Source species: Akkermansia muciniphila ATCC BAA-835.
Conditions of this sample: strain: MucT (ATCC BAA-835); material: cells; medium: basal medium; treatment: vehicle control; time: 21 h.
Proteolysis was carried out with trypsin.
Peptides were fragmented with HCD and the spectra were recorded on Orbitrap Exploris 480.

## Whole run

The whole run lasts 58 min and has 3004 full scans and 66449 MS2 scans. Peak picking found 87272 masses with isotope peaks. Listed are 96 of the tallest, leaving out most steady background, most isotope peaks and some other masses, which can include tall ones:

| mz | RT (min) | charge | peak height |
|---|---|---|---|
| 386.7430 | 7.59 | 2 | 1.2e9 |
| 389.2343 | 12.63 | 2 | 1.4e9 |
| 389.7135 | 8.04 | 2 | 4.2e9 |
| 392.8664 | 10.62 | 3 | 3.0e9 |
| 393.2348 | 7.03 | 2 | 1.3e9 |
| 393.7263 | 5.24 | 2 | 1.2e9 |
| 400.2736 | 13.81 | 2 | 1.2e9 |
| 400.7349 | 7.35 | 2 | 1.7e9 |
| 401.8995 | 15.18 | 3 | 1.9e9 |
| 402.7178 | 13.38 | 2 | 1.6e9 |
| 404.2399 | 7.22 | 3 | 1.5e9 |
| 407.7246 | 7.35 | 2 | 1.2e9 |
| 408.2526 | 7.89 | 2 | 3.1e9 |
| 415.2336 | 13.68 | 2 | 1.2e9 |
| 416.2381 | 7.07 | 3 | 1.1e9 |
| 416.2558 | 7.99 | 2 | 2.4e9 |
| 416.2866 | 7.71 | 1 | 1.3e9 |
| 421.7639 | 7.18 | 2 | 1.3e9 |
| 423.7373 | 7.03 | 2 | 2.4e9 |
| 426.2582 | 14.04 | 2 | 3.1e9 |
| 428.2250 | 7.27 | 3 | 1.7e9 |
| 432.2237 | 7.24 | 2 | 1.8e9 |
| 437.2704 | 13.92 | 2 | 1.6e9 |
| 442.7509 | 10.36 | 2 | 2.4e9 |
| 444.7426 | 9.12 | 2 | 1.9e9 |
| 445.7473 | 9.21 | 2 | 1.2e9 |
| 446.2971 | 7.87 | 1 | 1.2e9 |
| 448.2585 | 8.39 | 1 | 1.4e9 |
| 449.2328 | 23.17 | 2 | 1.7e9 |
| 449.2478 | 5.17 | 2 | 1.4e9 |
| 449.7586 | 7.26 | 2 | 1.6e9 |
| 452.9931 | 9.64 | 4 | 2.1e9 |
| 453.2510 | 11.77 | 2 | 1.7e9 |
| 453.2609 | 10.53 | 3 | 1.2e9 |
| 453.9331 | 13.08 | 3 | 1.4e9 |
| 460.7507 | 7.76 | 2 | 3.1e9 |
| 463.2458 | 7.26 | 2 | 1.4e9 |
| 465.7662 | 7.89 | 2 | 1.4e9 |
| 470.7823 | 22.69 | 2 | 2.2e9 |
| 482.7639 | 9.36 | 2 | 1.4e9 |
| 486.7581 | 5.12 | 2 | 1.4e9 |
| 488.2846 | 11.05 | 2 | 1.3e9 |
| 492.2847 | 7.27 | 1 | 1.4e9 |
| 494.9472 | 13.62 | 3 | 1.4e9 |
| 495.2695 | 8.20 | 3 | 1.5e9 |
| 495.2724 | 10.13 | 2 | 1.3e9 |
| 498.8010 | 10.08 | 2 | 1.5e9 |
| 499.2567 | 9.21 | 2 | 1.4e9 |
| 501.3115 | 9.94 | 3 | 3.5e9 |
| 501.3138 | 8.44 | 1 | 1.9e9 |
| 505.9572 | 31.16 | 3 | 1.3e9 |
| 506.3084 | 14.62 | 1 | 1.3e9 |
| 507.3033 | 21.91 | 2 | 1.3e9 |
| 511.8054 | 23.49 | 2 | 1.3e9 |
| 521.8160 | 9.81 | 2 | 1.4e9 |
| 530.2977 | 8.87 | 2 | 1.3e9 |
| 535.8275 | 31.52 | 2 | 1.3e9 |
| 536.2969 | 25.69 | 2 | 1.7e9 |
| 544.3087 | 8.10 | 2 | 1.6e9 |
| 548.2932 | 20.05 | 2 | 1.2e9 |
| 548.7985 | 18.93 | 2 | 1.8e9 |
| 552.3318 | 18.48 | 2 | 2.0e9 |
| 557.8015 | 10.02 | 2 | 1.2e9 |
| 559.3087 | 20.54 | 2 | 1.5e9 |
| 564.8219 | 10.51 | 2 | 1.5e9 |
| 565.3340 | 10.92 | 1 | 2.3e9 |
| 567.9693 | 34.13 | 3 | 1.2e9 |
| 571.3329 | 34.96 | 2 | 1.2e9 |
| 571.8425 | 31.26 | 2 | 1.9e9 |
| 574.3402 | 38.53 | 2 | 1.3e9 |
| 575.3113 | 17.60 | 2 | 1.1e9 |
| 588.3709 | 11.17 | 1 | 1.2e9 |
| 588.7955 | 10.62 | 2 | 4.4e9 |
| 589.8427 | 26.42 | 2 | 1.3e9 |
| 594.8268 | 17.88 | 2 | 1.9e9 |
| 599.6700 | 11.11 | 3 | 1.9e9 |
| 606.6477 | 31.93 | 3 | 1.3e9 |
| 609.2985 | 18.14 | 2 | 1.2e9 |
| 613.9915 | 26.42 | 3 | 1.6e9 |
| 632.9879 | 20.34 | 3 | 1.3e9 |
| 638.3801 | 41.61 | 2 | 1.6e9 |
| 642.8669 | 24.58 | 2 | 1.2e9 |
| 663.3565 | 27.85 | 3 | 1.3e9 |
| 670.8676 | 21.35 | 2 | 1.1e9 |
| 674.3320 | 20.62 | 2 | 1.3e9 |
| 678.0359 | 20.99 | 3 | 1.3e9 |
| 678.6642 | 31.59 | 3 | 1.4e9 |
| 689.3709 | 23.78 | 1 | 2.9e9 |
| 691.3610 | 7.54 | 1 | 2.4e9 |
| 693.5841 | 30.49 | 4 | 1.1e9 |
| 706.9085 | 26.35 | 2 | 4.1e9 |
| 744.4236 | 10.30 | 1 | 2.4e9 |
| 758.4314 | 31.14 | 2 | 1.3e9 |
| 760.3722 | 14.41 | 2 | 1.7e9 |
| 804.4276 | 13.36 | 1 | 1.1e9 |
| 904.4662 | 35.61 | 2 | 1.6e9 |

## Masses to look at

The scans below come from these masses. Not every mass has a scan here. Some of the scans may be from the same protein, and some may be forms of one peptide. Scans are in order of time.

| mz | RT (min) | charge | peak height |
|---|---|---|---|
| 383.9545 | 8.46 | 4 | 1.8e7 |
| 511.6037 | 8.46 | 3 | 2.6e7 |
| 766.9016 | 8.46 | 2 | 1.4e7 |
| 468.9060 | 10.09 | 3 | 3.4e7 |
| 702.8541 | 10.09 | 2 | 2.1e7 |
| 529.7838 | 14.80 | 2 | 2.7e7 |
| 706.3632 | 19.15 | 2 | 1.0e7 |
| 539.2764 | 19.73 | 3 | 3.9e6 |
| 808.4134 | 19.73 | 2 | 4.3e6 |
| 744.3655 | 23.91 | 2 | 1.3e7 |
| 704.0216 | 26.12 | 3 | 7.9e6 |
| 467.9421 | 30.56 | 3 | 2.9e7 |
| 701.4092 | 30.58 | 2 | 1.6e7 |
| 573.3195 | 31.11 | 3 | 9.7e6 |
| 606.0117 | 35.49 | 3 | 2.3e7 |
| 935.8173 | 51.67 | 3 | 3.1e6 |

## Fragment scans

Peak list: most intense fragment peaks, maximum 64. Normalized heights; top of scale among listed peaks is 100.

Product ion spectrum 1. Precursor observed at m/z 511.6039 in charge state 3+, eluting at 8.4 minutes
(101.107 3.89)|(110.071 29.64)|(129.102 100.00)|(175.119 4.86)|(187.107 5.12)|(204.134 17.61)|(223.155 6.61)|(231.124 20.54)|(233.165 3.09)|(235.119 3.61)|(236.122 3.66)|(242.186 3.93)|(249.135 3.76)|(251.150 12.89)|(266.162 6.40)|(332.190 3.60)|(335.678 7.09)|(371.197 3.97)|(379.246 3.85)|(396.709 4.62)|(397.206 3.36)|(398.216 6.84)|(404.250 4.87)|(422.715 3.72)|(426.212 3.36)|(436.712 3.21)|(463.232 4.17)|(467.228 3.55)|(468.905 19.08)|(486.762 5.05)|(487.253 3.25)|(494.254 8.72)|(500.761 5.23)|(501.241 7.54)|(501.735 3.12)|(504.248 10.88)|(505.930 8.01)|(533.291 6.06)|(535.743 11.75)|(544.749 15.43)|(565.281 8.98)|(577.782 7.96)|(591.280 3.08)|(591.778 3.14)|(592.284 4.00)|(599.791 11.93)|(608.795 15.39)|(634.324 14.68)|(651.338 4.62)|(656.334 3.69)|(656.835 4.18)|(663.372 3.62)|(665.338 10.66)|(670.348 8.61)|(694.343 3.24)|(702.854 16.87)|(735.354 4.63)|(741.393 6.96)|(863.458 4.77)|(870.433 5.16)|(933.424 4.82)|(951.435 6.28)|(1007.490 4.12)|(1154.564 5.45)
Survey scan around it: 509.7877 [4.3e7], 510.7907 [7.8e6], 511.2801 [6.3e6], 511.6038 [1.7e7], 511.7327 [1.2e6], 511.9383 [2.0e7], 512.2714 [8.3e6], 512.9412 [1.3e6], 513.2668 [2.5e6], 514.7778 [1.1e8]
Putative peptide: KHLFHEAHESLKG, probability 0.99
From: Transporter, hydrophobe/amphiphile efflux-1 (HAE1) family (Amuc_2042, B2UP81)
Assignments:
m/z 110.071: imm H
m/z 468.905: y(12) 3+
m/z 204.134: y(2)
m/z 702.854: y(12) 2+
m/z 608.795: b(10) 2+
m/z 634.324: y(11) 2+
m/z 251.150: internal HL
m/z 599.791: b(10)-H2O 2+
m/z 504.248: y(9) 2+
m/z 665.338: b(11) 2+
m/z 565.281: b(9) 2+
m/z 670.348: y(6)
m/z 505.930: parent-NH3 3+
m/z 577.782: y(10) 2+
m/z 335.678: y(6) 2+
m/z 741.393: y(7)
m/z 398.216: internal HLF
m/z 223.155: internal HL-CO
m/z 266.162: b(2)
m/z 533.291: y(5)
m/z 1154.564: y(10)
m/z 500.761: b(8) 2+
m/z 870.433: y(8)
m/z 187.107: y(2)-NH3
m/z 404.250: y(4)
m/z 863.458: b(7)
m/z 396.709: b(6) 2+
m/z 656.835: b(11)-NH3 2+
m/z 1007.490: y(9)
m/z 371.197: y(7) 2+
m/z 242.186: internal LK
m/z 101.107: a(1)
m/z 379.246: b(3)
m/z 249.135: b(2)-NH3
m/z 656.334: b(11)-H2O 2+
m/z 663.372: b(5)
m/z 332.190: b(5) 2+
m/z 467.228: internal HESL
m/z 694.343: y(12)-NH3 2+

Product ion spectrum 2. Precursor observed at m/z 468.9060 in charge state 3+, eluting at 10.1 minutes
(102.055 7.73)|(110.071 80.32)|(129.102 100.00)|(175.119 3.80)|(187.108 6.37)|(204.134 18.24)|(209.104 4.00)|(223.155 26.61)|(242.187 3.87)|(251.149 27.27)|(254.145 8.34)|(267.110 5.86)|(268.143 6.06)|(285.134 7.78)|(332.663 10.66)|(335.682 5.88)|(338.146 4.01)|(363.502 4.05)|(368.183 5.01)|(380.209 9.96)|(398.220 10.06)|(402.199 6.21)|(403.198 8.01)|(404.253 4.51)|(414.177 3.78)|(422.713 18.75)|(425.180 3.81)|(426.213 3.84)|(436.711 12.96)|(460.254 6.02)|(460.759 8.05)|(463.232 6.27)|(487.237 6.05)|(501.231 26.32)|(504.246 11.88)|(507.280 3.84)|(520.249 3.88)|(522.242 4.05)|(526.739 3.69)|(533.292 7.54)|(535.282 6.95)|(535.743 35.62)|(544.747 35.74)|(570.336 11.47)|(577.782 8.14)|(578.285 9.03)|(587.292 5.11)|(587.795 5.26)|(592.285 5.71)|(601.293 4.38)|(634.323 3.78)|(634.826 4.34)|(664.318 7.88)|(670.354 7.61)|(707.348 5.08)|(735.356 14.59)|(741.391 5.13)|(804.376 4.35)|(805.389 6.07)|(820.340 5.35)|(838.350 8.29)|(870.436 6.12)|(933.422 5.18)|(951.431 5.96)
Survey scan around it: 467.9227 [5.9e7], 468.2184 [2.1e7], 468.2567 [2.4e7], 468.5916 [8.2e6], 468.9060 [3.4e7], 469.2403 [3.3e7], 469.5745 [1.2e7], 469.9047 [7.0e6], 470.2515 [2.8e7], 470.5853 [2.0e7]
Against scan 1, the neutral mass is about 128.09 Da lighter. The peaks in common include scan 1's y(5), y(6), y(6) 2+, y(7), y(8), y(9) 2+, y(10) 2+ and y(11) 2+. Moved by the same mass, divided by the ion's charge: that scan's b(3) to 251.149 (b(2) here), b(5) to 535.282 (b(4) here), b(5) 2+ to 268.143 (b(4) 2+ here), b(6) 2+ to 332.663 (b(5) 2+ here), b(7) to 735.356 (b(6) here).
Putative peptide: HLFHEAHESLKG, probability 0.99
From: Transporter, hydrophobe/amphiphile efflux-1 (HAE1) family (Amuc_2042, B2UP81)
Assignments:
m/z 110.071: imm H
m/z 544.747: b(9) 2+
m/z 535.743: b(9)-H2O 2+
m/z 251.149: b(2)
m/z 223.155: a(2)
m/z 501.231: b(8) 2+
m/z 204.134: y(2)
m/z 735.356: b(6)
m/z 436.711: b(7) 2+
m/z 504.246: y(9) 2+
m/z 332.663: b(5) 2+
m/z 398.220: b(3)
m/z 380.209: b(3)-H2O
m/z 578.285: y(10) 2+ iso1
m/z 577.782: y(10) 2+
m/z 664.318: b(5)
m/z 285.134: internal FH
m/z 102.055: imm E
m/z 670.354: y(6)
m/z 533.292: y(5)
m/z 535.282: b(4)
m/z 187.108: y(2)-NH3
m/z 463.232: parent-NH3 3+
m/z 870.436: y(8)
m/z 268.143: b(4) 2+
m/z 335.682: y(6) 2+
m/z 267.110: internal HE
m/z 592.285: b(10)-H2O 2+
m/z 741.391: y(7)
m/z 368.183: b(6) 2+
m/z 404.253: y(4)
m/z 601.293: b(10) 2+
m/z 634.826: y(11) 2+ iso1
m/z 338.146: internal HEA
m/z 209.104: internal AH
m/z 242.187: internal LK
m/z 507.280: a(4)
m/z 425.180: internal AHES
m/z 634.323: y(11) 2+
m/z 414.177: internal FHE

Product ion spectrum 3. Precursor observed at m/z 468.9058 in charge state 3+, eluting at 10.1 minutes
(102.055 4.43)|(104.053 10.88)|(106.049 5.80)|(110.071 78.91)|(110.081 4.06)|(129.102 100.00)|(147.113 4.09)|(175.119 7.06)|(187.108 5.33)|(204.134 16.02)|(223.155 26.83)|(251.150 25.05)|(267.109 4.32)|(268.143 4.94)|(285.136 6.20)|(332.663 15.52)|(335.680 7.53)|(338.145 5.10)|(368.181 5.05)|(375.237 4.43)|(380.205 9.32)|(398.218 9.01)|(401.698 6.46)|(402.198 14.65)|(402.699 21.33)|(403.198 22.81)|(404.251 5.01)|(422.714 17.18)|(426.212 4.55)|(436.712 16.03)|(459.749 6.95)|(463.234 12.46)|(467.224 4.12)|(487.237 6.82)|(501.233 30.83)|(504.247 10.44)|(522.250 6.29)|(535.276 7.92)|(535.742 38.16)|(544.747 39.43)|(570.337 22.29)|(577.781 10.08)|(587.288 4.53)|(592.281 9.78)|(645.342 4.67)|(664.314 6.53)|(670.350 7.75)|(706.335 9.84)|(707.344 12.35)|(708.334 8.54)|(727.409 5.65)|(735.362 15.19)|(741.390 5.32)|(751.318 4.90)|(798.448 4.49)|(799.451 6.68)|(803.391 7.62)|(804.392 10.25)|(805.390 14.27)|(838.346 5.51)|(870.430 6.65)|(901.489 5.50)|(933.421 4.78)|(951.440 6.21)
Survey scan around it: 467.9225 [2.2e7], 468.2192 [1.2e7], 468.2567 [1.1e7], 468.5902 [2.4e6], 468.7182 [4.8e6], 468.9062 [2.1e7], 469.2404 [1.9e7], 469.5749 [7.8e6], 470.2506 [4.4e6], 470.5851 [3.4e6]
Same precursor as scan 2 and at about the same time. The peaks in common include scan 2's y(2), y(4), y(6), y(6) 2+, y(7), y(8), y(9) 2+ and y(10) 2+.
Putative peptide: HLFHEAHESLKG, probability 0.99
From: Transporter, hydrophobe/amphiphile efflux-1 (HAE1) family (Amuc_2042, B2UP81)
Assignments:
m/z 110.071: imm H
m/z 544.747: b(9) 2+
m/z 535.742: b(9)-H2O 2+
m/z 501.233: b(8) 2+
m/z 223.155: a(2)
m/z 251.150: b(2)
m/z 436.712: b(7) 2+
m/z 204.134: y(2)
m/z 332.663: b(5) 2+
m/z 735.362: b(6)
m/z 463.234: parent-NH3 3+
m/z 504.247: y(9) 2+
m/z 577.781: y(10) 2+
m/z 592.281: b(10)-H2O 2+
m/z 380.205: b(3)-H2O
m/z 398.218: b(3)
m/z 535.276: b(4)
m/z 670.350: y(6)
m/z 335.680: y(6) 2+
m/z 870.430: y(8)
m/z 664.314: b(5)
m/z 285.136: internal FH
m/z 187.108: y(2)-NH3
m/z 741.390: y(7)
m/z 338.145: internal HEA
m/z 368.181: b(6) 2+
m/z 404.251: y(4)
m/z 268.143: b(4) 2+
m/z 102.055: imm E
m/z 267.109: internal HE
m/z 467.224: internal HESL

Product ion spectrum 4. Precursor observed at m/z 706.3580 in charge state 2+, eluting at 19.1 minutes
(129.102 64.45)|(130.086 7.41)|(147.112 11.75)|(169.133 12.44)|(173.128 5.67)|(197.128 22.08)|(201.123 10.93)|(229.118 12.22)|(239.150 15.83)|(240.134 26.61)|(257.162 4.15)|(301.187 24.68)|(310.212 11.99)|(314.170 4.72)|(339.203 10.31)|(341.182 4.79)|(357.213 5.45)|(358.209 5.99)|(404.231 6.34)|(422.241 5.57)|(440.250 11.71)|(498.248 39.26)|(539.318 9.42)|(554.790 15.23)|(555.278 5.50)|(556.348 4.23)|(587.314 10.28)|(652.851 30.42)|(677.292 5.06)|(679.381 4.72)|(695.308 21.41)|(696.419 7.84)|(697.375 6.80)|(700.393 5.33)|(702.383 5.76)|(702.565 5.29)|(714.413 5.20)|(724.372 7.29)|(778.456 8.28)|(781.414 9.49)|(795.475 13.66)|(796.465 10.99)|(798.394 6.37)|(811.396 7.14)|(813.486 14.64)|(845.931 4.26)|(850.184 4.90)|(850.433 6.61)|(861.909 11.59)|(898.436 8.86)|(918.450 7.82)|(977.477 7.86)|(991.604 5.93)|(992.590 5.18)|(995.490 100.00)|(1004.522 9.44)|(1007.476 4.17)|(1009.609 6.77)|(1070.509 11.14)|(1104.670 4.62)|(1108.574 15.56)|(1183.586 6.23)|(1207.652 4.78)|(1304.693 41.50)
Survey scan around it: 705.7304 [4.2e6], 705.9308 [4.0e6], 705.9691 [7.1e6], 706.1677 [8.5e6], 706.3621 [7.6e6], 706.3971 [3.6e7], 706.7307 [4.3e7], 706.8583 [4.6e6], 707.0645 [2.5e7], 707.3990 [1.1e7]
Putative peptide: VELGSQTYNVSSK, probability 0.90
From: Transporter, hydrophobe/amphiphile efflux-1 (HAE1) family (Amuc_2042, B2UP81)
Assignments:
m/z 129.102: y(1)-H2O
m/z 498.248: y(9)-H2O 2+
m/z 229.118: b(2)
m/z 147.112: y(1)
m/z 1070.509: y(10)
m/z 201.123: a(2)
m/z 130.086: y(1)-NH3
m/z 798.394: y(7)
m/z 1183.586: y(11)
Another precursor seems to contribute: QKTVVGTVPVLPSSHGTQPGK (3+), giving b(2) 257.162, y(3) 301.187, b(3) 358.209, y(6) 587.314, b(7) 714.413, y(7) 724.372, b(8) 813.486, y(9) 898.436, y(10) 995.490, y(11) 1108.574, y(13) 1304.693

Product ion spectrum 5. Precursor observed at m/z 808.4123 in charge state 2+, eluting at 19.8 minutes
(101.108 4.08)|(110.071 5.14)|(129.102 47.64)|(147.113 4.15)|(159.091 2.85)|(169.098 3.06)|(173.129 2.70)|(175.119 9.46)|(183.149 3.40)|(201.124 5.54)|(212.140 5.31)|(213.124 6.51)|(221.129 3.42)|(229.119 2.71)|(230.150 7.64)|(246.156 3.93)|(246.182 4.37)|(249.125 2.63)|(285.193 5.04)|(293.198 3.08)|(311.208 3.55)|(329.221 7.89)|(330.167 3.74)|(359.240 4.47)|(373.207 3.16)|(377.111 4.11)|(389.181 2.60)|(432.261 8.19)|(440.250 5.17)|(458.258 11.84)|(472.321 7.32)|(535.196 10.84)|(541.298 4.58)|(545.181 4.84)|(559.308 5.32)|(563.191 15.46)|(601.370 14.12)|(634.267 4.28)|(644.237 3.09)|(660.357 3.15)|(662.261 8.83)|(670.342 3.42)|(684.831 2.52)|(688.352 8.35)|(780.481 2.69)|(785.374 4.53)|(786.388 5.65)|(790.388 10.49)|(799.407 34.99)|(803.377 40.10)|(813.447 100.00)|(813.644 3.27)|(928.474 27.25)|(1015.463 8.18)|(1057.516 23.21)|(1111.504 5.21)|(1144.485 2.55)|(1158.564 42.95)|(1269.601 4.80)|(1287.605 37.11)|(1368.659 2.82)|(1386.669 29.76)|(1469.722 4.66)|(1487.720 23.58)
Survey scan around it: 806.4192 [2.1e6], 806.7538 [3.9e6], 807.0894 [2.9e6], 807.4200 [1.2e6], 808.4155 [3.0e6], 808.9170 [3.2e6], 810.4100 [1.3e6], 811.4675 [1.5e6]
Putative peptide: KTVETEDPDEIIAR, probability 0.99
From: Transporter, hydrophobe/amphiphile efflux-1 (HAE1) family (Amuc_2042, B2UP81)
Assignments:
m/z 813.447: y(7)
m/z 1158.564: y(10)
m/z 803.377: b(7)
m/z 1287.605: y(11)
m/z 799.407: parent-H2O 2+
m/z 1386.669: y(12)
m/z 928.474: y(8)
m/z 1487.720: y(13)
m/z 1057.516: y(9)
m/z 601.370: y(5)
m/z 458.258: b(4)
m/z 175.119: y(1)
m/z 688.352: b(6)
m/z 1015.463: b(9)
m/z 329.221: b(3)
m/z 230.150: b(2)
m/z 472.321: y(4)
m/z 213.124: b(2)-NH3
m/z 201.124: internal TV
m/z 559.308: b(5)
m/z 212.140: b(2)-H2O
m/z 440.250: b(4)-H2O
m/z 1269.601: y(11)-H2O
m/z 1469.722: y(13)-H2O
m/z 541.298: b(5)-H2O
m/z 785.374: b(7)-H2O
m/z 359.240: y(3)
m/z 101.108: a(1)
m/z 246.156: y(2)
m/z 330.167: internal TVE
m/z 311.208: b(3)-H2O
m/z 670.342: b(6)-H2O
m/z 660.357: a(6)
m/z 1368.659: y(12)-H2O
m/z 229.119: internal VE
m/z 173.129: internal TV-CO
m/z 684.831: y(12)-H2O 2+

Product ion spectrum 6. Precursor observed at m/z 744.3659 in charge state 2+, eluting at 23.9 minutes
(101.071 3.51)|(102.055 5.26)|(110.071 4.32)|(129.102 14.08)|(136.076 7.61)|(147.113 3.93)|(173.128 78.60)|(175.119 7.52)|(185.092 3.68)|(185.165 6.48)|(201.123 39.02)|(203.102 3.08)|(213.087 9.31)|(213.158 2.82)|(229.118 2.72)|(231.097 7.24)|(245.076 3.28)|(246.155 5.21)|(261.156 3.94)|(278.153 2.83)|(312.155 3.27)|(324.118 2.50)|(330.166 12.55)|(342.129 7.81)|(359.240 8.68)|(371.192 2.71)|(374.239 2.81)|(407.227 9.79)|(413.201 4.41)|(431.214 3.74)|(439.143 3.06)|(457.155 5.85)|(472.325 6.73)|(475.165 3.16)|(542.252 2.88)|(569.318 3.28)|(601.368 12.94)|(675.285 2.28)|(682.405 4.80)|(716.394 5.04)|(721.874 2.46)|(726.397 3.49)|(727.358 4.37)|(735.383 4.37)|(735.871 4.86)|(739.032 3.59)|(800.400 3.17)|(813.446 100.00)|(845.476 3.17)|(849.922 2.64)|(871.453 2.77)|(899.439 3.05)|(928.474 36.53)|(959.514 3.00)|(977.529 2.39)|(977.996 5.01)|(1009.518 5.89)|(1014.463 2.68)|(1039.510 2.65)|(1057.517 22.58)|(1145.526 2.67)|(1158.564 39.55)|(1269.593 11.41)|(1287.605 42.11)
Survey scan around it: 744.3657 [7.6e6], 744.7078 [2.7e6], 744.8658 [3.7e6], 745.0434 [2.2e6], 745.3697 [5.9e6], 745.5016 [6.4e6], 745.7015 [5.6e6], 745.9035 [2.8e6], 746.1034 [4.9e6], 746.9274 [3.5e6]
Relative to scan 5, this peptide measures about 128.09 Da lighter. Recurring here: scan 5's y(3), y(4), y(5), y(7), y(8), y(9), y(10) and y(11). Moved by the same mass: that scan's b(3) to 201.123 (b(2) here), b(4) to 330.166 (b(3) here), b(5) to 431.214 (b(4) here), b(7) to 675.285 (b(6) here).
Putative peptide: TVETEDPDEIIAR, probability 0.99
From: Transporter, hydrophobe/amphiphile efflux-1 (HAE1) family (Amuc_2042, B2UP81)
Assignments:
m/z 813.446: y(7)
m/z 173.128: a(2)
m/z 1287.605: y(11)
m/z 1158.564: y(10)
m/z 201.123: b(2)
m/z 928.474: y(8)
m/z 1057.517: y(9)
m/z 601.368: y(5)
m/z 330.166: b(3)
m/z 1269.593: y(11)-H2O
m/z 407.227: y(7) 2+
m/z 213.087: internal DP
m/z 359.240: y(3)
m/z 342.129: internal EDP
m/z 175.119: y(1)
m/z 231.097: internal ET
m/z 472.325: y(4)
m/z 457.155: internal EDPD
m/z 102.055: imm E
m/z 246.155: y(2)
m/z 716.394: y(6)
m/z 413.201: b(4)-H2O
m/z 431.214: b(4)
m/z 185.092: internal DP-CO
m/z 245.076: internal ED
m/z 312.155: b(3)-H2O
m/z 475.165: internal ETED
m/z 203.102: internal ET-CO
m/z 229.118: internal VE
m/z 1039.510: y(9)-H2O
m/z 324.118: internal EDP-H2O
m/z 675.285: b(6)
Another precursor seems to contribute: RAIPMIYNKMDHEVQGAMK (3+), giving y(1) 147.113, y(2) 278.153, b(6) 682.405, b(7) 845.476, y(8) 899.439, b(8) 959.514, y(9) 1014.463

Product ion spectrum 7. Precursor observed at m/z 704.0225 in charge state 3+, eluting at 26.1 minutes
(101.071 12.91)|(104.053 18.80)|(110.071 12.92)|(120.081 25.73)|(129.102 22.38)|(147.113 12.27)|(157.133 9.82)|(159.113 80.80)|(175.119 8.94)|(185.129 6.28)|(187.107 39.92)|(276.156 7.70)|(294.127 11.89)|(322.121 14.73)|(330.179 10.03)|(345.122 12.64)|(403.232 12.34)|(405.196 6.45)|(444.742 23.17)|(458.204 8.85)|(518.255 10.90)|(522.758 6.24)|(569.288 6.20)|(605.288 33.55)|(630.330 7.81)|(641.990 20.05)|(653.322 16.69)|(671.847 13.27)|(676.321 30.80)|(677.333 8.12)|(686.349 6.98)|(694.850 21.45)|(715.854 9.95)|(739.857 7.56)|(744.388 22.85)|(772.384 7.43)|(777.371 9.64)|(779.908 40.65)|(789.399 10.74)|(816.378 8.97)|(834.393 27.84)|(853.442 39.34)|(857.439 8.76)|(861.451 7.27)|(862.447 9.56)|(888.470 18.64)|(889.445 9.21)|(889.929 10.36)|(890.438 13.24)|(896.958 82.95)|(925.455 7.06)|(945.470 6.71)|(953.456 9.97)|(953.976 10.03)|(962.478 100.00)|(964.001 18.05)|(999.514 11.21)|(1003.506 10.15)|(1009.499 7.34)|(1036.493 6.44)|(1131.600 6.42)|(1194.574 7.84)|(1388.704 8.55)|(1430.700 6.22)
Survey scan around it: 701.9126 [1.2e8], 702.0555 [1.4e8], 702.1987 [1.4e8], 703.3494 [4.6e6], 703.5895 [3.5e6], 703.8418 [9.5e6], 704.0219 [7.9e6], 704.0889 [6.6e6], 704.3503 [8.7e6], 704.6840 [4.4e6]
Putative peptide: SVMSFAVEQKDVRLDEEK, probability 0.99
From: Transporter, hydrophobe/amphiphile efflux-1 (HAE1) family (Amuc_2042, B2UP81)
Assignments:
m/z 962.478: y(16) 2+
m/z 896.958: y(15) 2+
m/z 159.113: a(2)
m/z 779.908: y(13) 2+
m/z 187.107: b(2)
m/z 853.442: b(15) 2+
m/z 120.081: imm F
m/z 444.742: y(7) 2+
m/z 744.388: y(12) 2+
m/z 129.102: y(1)-H2O
m/z 694.850: y(11) 2+
m/z 641.990: y(16) 3+
m/z 104.053: imm M
m/z 888.470: y(7)
m/z 101.071: imm Q
m/z 147.113: y(1)
m/z 1003.506: y(8)
m/z 1388.704: y(11)
m/z 630.330: y(10) 2+
m/z 276.156: y(2)
m/z 772.384: y(6)-NH3
m/z 686.349: y(11)-NH3 2+
m/z 405.196: y(3)
m/z 1131.600: y(9)

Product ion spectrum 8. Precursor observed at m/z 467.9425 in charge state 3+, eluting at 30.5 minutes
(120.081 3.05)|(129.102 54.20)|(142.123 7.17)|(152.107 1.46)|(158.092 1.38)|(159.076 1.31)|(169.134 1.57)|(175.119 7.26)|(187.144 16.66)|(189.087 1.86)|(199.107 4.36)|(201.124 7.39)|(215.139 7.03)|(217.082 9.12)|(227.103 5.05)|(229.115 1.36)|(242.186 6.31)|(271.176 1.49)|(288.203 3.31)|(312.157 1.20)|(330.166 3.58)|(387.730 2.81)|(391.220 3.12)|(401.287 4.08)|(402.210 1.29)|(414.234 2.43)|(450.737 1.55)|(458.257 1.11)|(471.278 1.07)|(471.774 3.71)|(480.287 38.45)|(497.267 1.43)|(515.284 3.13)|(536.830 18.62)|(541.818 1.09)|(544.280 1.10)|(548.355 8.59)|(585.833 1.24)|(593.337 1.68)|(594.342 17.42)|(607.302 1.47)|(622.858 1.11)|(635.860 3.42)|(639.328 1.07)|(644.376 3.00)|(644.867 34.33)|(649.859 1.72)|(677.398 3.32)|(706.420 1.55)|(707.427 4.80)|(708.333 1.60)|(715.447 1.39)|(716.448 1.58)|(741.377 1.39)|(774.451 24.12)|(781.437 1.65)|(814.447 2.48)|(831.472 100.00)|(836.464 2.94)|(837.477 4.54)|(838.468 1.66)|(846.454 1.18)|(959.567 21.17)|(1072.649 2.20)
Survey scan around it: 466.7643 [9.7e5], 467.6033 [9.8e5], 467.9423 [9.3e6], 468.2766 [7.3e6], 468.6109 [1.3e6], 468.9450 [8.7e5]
Putative peptide: ITDIKGPEFLLR, probability 0.99
From: Transporter, hydrophobe/amphiphile efflux-1 (HAE1) family (Amuc_2042, B2UP81)
Assignments:
m/z 831.472: y(7)
m/z 480.287: y(8) 2+
m/z 644.867: y(11) 2+
m/z 774.451: y(6)
m/z 959.567: y(8)
m/z 536.830: y(9) 2+
m/z 594.342: y(10) 2+
m/z 187.144: a(2)
m/z 217.082: internal TD
m/z 548.355: y(4)
m/z 175.119: y(1)
m/z 215.139: b(2)
m/z 242.186: internal IK
m/z 227.103: internal PE
m/z 199.107: internal PE-CO
m/z 401.287: y(3)
m/z 471.774: y(8)-NH3 2+
m/z 330.166: b(3)
m/z 635.860: y(11)-H2O 2+
m/z 677.398: y(5)
m/z 288.203: y(2)
m/z 120.081: imm F
m/z 387.730: y(6) 2+
m/z 814.447: y(7)-NH3
m/z 414.234: internal DIKG
m/z 1072.649: y(9)
m/z 189.087: internal TD-CO
m/z 271.176: y(2)-NH3
m/z 158.092: y(1)-NH3
m/z 585.833: y(10)-NH3 2+
m/z 312.157: b(3)-H2O
m/z 458.257: internal TDIK
m/z 471.278: y(8)-H2O 2+

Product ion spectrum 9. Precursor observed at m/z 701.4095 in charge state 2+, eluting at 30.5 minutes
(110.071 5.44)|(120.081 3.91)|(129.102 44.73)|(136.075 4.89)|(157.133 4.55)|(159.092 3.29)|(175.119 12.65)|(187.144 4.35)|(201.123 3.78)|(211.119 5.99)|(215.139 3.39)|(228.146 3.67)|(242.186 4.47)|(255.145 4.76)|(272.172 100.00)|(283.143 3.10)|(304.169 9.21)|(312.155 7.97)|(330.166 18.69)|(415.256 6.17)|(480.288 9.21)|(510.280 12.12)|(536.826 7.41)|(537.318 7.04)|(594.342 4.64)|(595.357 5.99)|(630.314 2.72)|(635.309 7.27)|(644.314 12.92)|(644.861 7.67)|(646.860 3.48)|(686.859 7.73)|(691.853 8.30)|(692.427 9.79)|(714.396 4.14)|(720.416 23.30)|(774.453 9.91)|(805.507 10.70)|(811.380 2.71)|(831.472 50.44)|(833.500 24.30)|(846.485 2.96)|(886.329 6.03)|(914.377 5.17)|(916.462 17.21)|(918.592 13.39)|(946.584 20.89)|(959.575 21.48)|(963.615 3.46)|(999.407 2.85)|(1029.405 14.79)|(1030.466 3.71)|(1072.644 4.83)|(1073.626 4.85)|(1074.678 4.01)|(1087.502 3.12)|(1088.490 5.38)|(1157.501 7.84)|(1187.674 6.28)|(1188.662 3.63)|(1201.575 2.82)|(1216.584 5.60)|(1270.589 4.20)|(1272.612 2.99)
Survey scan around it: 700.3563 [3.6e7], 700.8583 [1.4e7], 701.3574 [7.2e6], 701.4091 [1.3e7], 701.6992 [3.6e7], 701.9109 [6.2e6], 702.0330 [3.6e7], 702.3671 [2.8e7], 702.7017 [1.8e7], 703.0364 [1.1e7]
Same neutral mass as scan 8, at another charge and at about the same time. Recurring here: scan 8's y(6), y(7), y(8), y(8) 2+, y(9), y(9) 2+, y(10) 2+ and y(11) 2+.
Putative peptide: ITDIKGPEFLLR, probability 0.99
From: Transporter, hydrophobe/amphiphile efflux-1 (HAE1) family (Amuc_2042, B2UP81)
Assignments:
m/z 831.472: y(7)
m/z 959.575: y(8)
m/z 330.166: b(3)
m/z 175.119: y(1)
m/z 774.453: y(6)
m/z 480.288: y(8) 2+
m/z 312.155: b(3)-H2O
m/z 644.861: y(11) 2+
m/z 536.826: y(9) 2+
m/z 1187.674: y(10)
m/z 1072.644: y(9)
m/z 594.342: y(10) 2+
m/z 187.144: a(2)
m/z 120.081: imm F
m/z 215.139: b(2)
Another precursor seems to contribute: ARPGGAPILLKDCYNFDPR (3+), giving b(2) 228.146, y(2) 272.172, b(6) 510.280, b(8) 720.416, b(9) 833.500, y(7) 914.377, b(10) 946.584, y(8) 1029.405, b(11) 1074.678, y(9) 1157.501, y(10) 1270.589

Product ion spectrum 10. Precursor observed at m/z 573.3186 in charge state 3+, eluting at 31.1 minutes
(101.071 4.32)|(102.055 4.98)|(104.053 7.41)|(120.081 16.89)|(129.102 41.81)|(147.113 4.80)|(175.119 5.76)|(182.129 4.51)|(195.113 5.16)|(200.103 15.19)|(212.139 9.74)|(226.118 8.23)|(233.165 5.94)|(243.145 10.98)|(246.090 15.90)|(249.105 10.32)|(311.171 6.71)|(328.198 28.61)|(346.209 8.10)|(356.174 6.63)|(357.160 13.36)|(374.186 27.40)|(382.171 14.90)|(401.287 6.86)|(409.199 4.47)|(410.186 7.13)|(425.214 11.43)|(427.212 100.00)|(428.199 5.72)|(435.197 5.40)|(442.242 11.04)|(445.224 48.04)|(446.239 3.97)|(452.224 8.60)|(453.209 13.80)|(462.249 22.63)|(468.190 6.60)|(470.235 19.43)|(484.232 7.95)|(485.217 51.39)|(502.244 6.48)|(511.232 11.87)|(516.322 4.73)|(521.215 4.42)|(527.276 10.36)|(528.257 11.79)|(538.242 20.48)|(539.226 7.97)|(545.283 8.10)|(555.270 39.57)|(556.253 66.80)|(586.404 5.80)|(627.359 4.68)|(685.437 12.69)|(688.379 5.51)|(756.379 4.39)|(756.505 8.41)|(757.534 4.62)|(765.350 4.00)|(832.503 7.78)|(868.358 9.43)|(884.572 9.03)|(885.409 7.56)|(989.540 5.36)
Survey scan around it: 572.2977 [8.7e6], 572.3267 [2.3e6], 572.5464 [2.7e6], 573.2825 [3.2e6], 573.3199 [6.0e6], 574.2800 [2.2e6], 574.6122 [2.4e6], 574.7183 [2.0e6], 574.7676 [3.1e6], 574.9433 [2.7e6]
Putative peptide: GRLQTAEEFGNIIIR selected as M+1, probability 0.65; alternatively another sequence or form, probability 0.35
From: Transporter, hydrophobe/amphiphile efflux-1 (HAE1) family (Amuc_2042, B2UP81), if the peptide is right
Assignments:
m/z 120.081: imm F
m/z 685.437: y(6)
m/z 832.503: y(7)
m/z 401.287: y(3)
m/z 175.119: y(1)
m/z 102.055: imm E
m/z 627.359: b(6)
m/z 101.071: imm Q

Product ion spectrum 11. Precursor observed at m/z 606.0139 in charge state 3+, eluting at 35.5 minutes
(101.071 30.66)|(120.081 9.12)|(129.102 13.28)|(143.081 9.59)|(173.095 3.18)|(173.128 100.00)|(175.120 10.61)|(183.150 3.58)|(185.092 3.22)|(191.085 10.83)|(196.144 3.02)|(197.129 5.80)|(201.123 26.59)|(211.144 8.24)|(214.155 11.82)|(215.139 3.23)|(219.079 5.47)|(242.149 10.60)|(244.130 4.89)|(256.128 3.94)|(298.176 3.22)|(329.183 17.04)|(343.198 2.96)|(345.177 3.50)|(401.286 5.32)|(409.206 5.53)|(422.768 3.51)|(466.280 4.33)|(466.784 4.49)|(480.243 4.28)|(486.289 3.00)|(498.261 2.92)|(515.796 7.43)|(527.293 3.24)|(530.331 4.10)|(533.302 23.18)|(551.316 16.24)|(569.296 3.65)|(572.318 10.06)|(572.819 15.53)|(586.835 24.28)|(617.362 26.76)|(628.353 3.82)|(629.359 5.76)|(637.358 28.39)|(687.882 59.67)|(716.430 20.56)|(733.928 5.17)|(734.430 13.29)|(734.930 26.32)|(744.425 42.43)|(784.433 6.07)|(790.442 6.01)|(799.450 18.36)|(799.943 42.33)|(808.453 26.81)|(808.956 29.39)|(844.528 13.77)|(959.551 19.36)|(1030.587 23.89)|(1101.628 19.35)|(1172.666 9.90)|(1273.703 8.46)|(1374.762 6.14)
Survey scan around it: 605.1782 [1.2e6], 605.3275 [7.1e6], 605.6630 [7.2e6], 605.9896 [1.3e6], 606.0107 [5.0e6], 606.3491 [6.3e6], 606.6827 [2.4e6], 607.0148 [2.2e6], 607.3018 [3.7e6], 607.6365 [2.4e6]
Putative peptide: SLQLTTAAADKVSELIR, probability 0.99
From: Transporter, hydrophobe/amphiphile efflux-1 (HAE1) family (Amuc_2042, B2UP81)
Assignments:
m/z 173.128: a(2)
m/z 687.882: y(13) 2+
m/z 744.425: y(14) 2+
m/z 799.943: y(15)-NH3 2+
m/z 101.071: imm Q
m/z 808.956: y(15) 2+ iso1
m/z 637.358: y(12) 2+
m/z 808.453: y(15) 2+
m/z 617.362: y(5)
m/z 201.123: b(2)
m/z 586.835: y(11) 2+
m/z 1030.587: y(9)
m/z 716.430: y(6)
m/z 959.551: y(8)
m/z 1101.628: y(10)
m/z 799.450: y(15)-H2O 2+
m/z 329.183: b(3)
m/z 551.316: y(10) 2+
m/z 844.528: y(7)
m/z 214.155: internal LQ-CO
m/z 175.120: y(1)
m/z 242.149: internal LQ
m/z 1172.666: y(11)
m/z 143.081: internal AA
m/z 1273.703: y(12)
m/z 515.796: y(9) 2+
m/z 1374.762: y(13)
m/z 197.129: internal LT-H2O
m/z 401.286: y(3)
m/z 244.130: internal DK
m/z 530.331: y(4)
m/z 628.353: y(12)-H2O 2+
m/z 422.768: y(7) 2+
m/z 345.177: internal TTAA
m/z 215.139: internal LT
m/z 343.198: internal QLT

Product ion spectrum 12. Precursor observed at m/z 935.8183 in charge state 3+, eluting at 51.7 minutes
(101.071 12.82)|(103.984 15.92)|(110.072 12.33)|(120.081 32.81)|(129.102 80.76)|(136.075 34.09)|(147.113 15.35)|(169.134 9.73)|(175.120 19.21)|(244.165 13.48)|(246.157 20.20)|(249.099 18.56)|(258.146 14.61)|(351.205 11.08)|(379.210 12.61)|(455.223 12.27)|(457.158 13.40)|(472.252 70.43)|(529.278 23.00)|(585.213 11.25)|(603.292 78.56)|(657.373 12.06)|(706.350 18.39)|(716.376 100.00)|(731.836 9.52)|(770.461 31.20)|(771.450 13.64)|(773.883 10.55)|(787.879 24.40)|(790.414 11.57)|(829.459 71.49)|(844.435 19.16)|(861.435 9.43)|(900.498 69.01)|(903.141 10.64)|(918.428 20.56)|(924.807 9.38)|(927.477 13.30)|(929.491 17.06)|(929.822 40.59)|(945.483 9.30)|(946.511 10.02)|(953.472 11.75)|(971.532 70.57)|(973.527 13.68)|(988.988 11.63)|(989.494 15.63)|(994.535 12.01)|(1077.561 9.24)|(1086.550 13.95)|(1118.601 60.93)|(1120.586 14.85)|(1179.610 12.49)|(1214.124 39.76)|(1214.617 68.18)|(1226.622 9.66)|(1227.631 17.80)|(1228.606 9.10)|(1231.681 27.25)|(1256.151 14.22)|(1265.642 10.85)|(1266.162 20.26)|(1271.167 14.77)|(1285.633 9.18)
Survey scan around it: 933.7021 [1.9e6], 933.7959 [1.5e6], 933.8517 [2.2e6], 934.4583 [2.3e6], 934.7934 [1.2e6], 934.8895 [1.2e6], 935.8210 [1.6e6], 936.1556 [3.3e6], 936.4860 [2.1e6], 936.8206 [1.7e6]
Putative peptide: KIPNGFLPDEDQGYLFAALIMPEAR, probability 0.99
From: Transporter, hydrophobe/amphiphile efflux-1 (HAE1) family (Amuc_2042, B2UP81)
Assignments:
m/z 716.376: y(6)
m/z 603.292: y(5)
m/z 829.459: y(7)
m/z 971.532: y(9)
m/z 472.252: y(4)
m/z 900.498: y(8)
m/z 1118.601: y(10)
m/z 929.822: parent-H2O 3+
m/z 136.075: imm Y
m/z 120.081: imm F
m/z 770.461: b(7)
m/z 1231.681: y(11)
m/z 787.879: b(14) 2+
m/z 529.278: internal PNGFL
m/z 246.157: y(2)
m/z 175.120: y(1)
m/z 844.435: b(15) 2+
m/z 706.350: b(13) 2+
m/z 989.494: b(18) 2+ iso1
m/z 457.158: internal PDED
m/z 101.071: imm Q
m/z 455.223: y(4)-NH3
m/z 657.373: b(6)
m/z 953.472: b(17) 2+
m/z 988.988: b(18) 2+
m/z 790.414: y(14) 2+
m/z 585.213: internal PDEDQ
m/z 1226.622: b(11)

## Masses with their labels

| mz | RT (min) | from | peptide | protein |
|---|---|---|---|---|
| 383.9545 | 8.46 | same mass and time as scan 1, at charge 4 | KHLFHEAHESLKG | Transporter, hydrophobe/amphiphile efflux-1 (HAE1) family (B2UP81) |
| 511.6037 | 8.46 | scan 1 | KHLFHEAHESLKG | Transporter, hydrophobe/amphiphile efflux-1 (HAE1) family (B2UP81) |
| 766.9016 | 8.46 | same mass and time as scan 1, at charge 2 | KHLFHEAHESLKG | Transporter, hydrophobe/amphiphile efflux-1 (HAE1) family (B2UP81) |
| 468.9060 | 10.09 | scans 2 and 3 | HLFHEAHESLKG | Transporter, hydrophobe/amphiphile efflux-1 (HAE1) family (B2UP81) |
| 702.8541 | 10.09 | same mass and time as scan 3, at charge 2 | HLFHEAHESLKG | Transporter, hydrophobe/amphiphile efflux-1 (HAE1) family (B2UP81) |
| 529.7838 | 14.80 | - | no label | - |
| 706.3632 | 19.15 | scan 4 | VELGSQTYNVSSK | Transporter, hydrophobe/amphiphile efflux-1 (HAE1) family (B2UP81) |
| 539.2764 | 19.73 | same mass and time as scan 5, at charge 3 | KTVETEDPDEIIAR | Transporter, hydrophobe/amphiphile efflux-1 (HAE1) family (B2UP81) |
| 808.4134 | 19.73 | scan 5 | KTVETEDPDEIIAR | Transporter, hydrophobe/amphiphile efflux-1 (HAE1) family (B2UP81) |
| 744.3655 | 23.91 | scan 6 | TVETEDPDEIIAR | Transporter, hydrophobe/amphiphile efflux-1 (HAE1) family (B2UP81) |
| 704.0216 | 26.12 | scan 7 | SVMSFAVEQKDVRLDEEK | Transporter, hydrophobe/amphiphile efflux-1 (HAE1) family (B2UP81) |
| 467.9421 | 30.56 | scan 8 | ITDIKGPEFLLR | Transporter, hydrophobe/amphiphile efflux-1 (HAE1) family (B2UP81) |
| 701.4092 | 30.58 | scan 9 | ITDIKGPEFLLR | Transporter, hydrophobe/amphiphile efflux-1 (HAE1) family (B2UP81) |
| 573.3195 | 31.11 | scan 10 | GRLQTAEEFGNIIIR selected as M+1 (uncertain) | Transporter, hydrophobe/amphiphile efflux-1 (HAE1) family (B2UP81), if the peptide is right |
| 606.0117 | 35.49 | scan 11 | SLQLTTAAADKVSELIR | Transporter, hydrophobe/amphiphile efflux-1 (HAE1) family (B2UP81) |
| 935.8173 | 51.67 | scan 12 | KIPNGFLPDEDQGYLFAALIMPEAR | Transporter, hydrophobe/amphiphile efflux-1 (HAE1) family (B2UP81) |

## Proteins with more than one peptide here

- Scans 1, 2, 3, 4, 5, 6, 7, 8, 9, 11 and 12: 9 peptides of Transporter, hydrophobe/amphiphile efflux-1 (HAE1) family (Amuc_2042, B2UP81). These scans cover residues 268-280, 556-597, 721-738, 810-821 and 1045-1071 of its 1071 residues. Scan 10 may belong here too.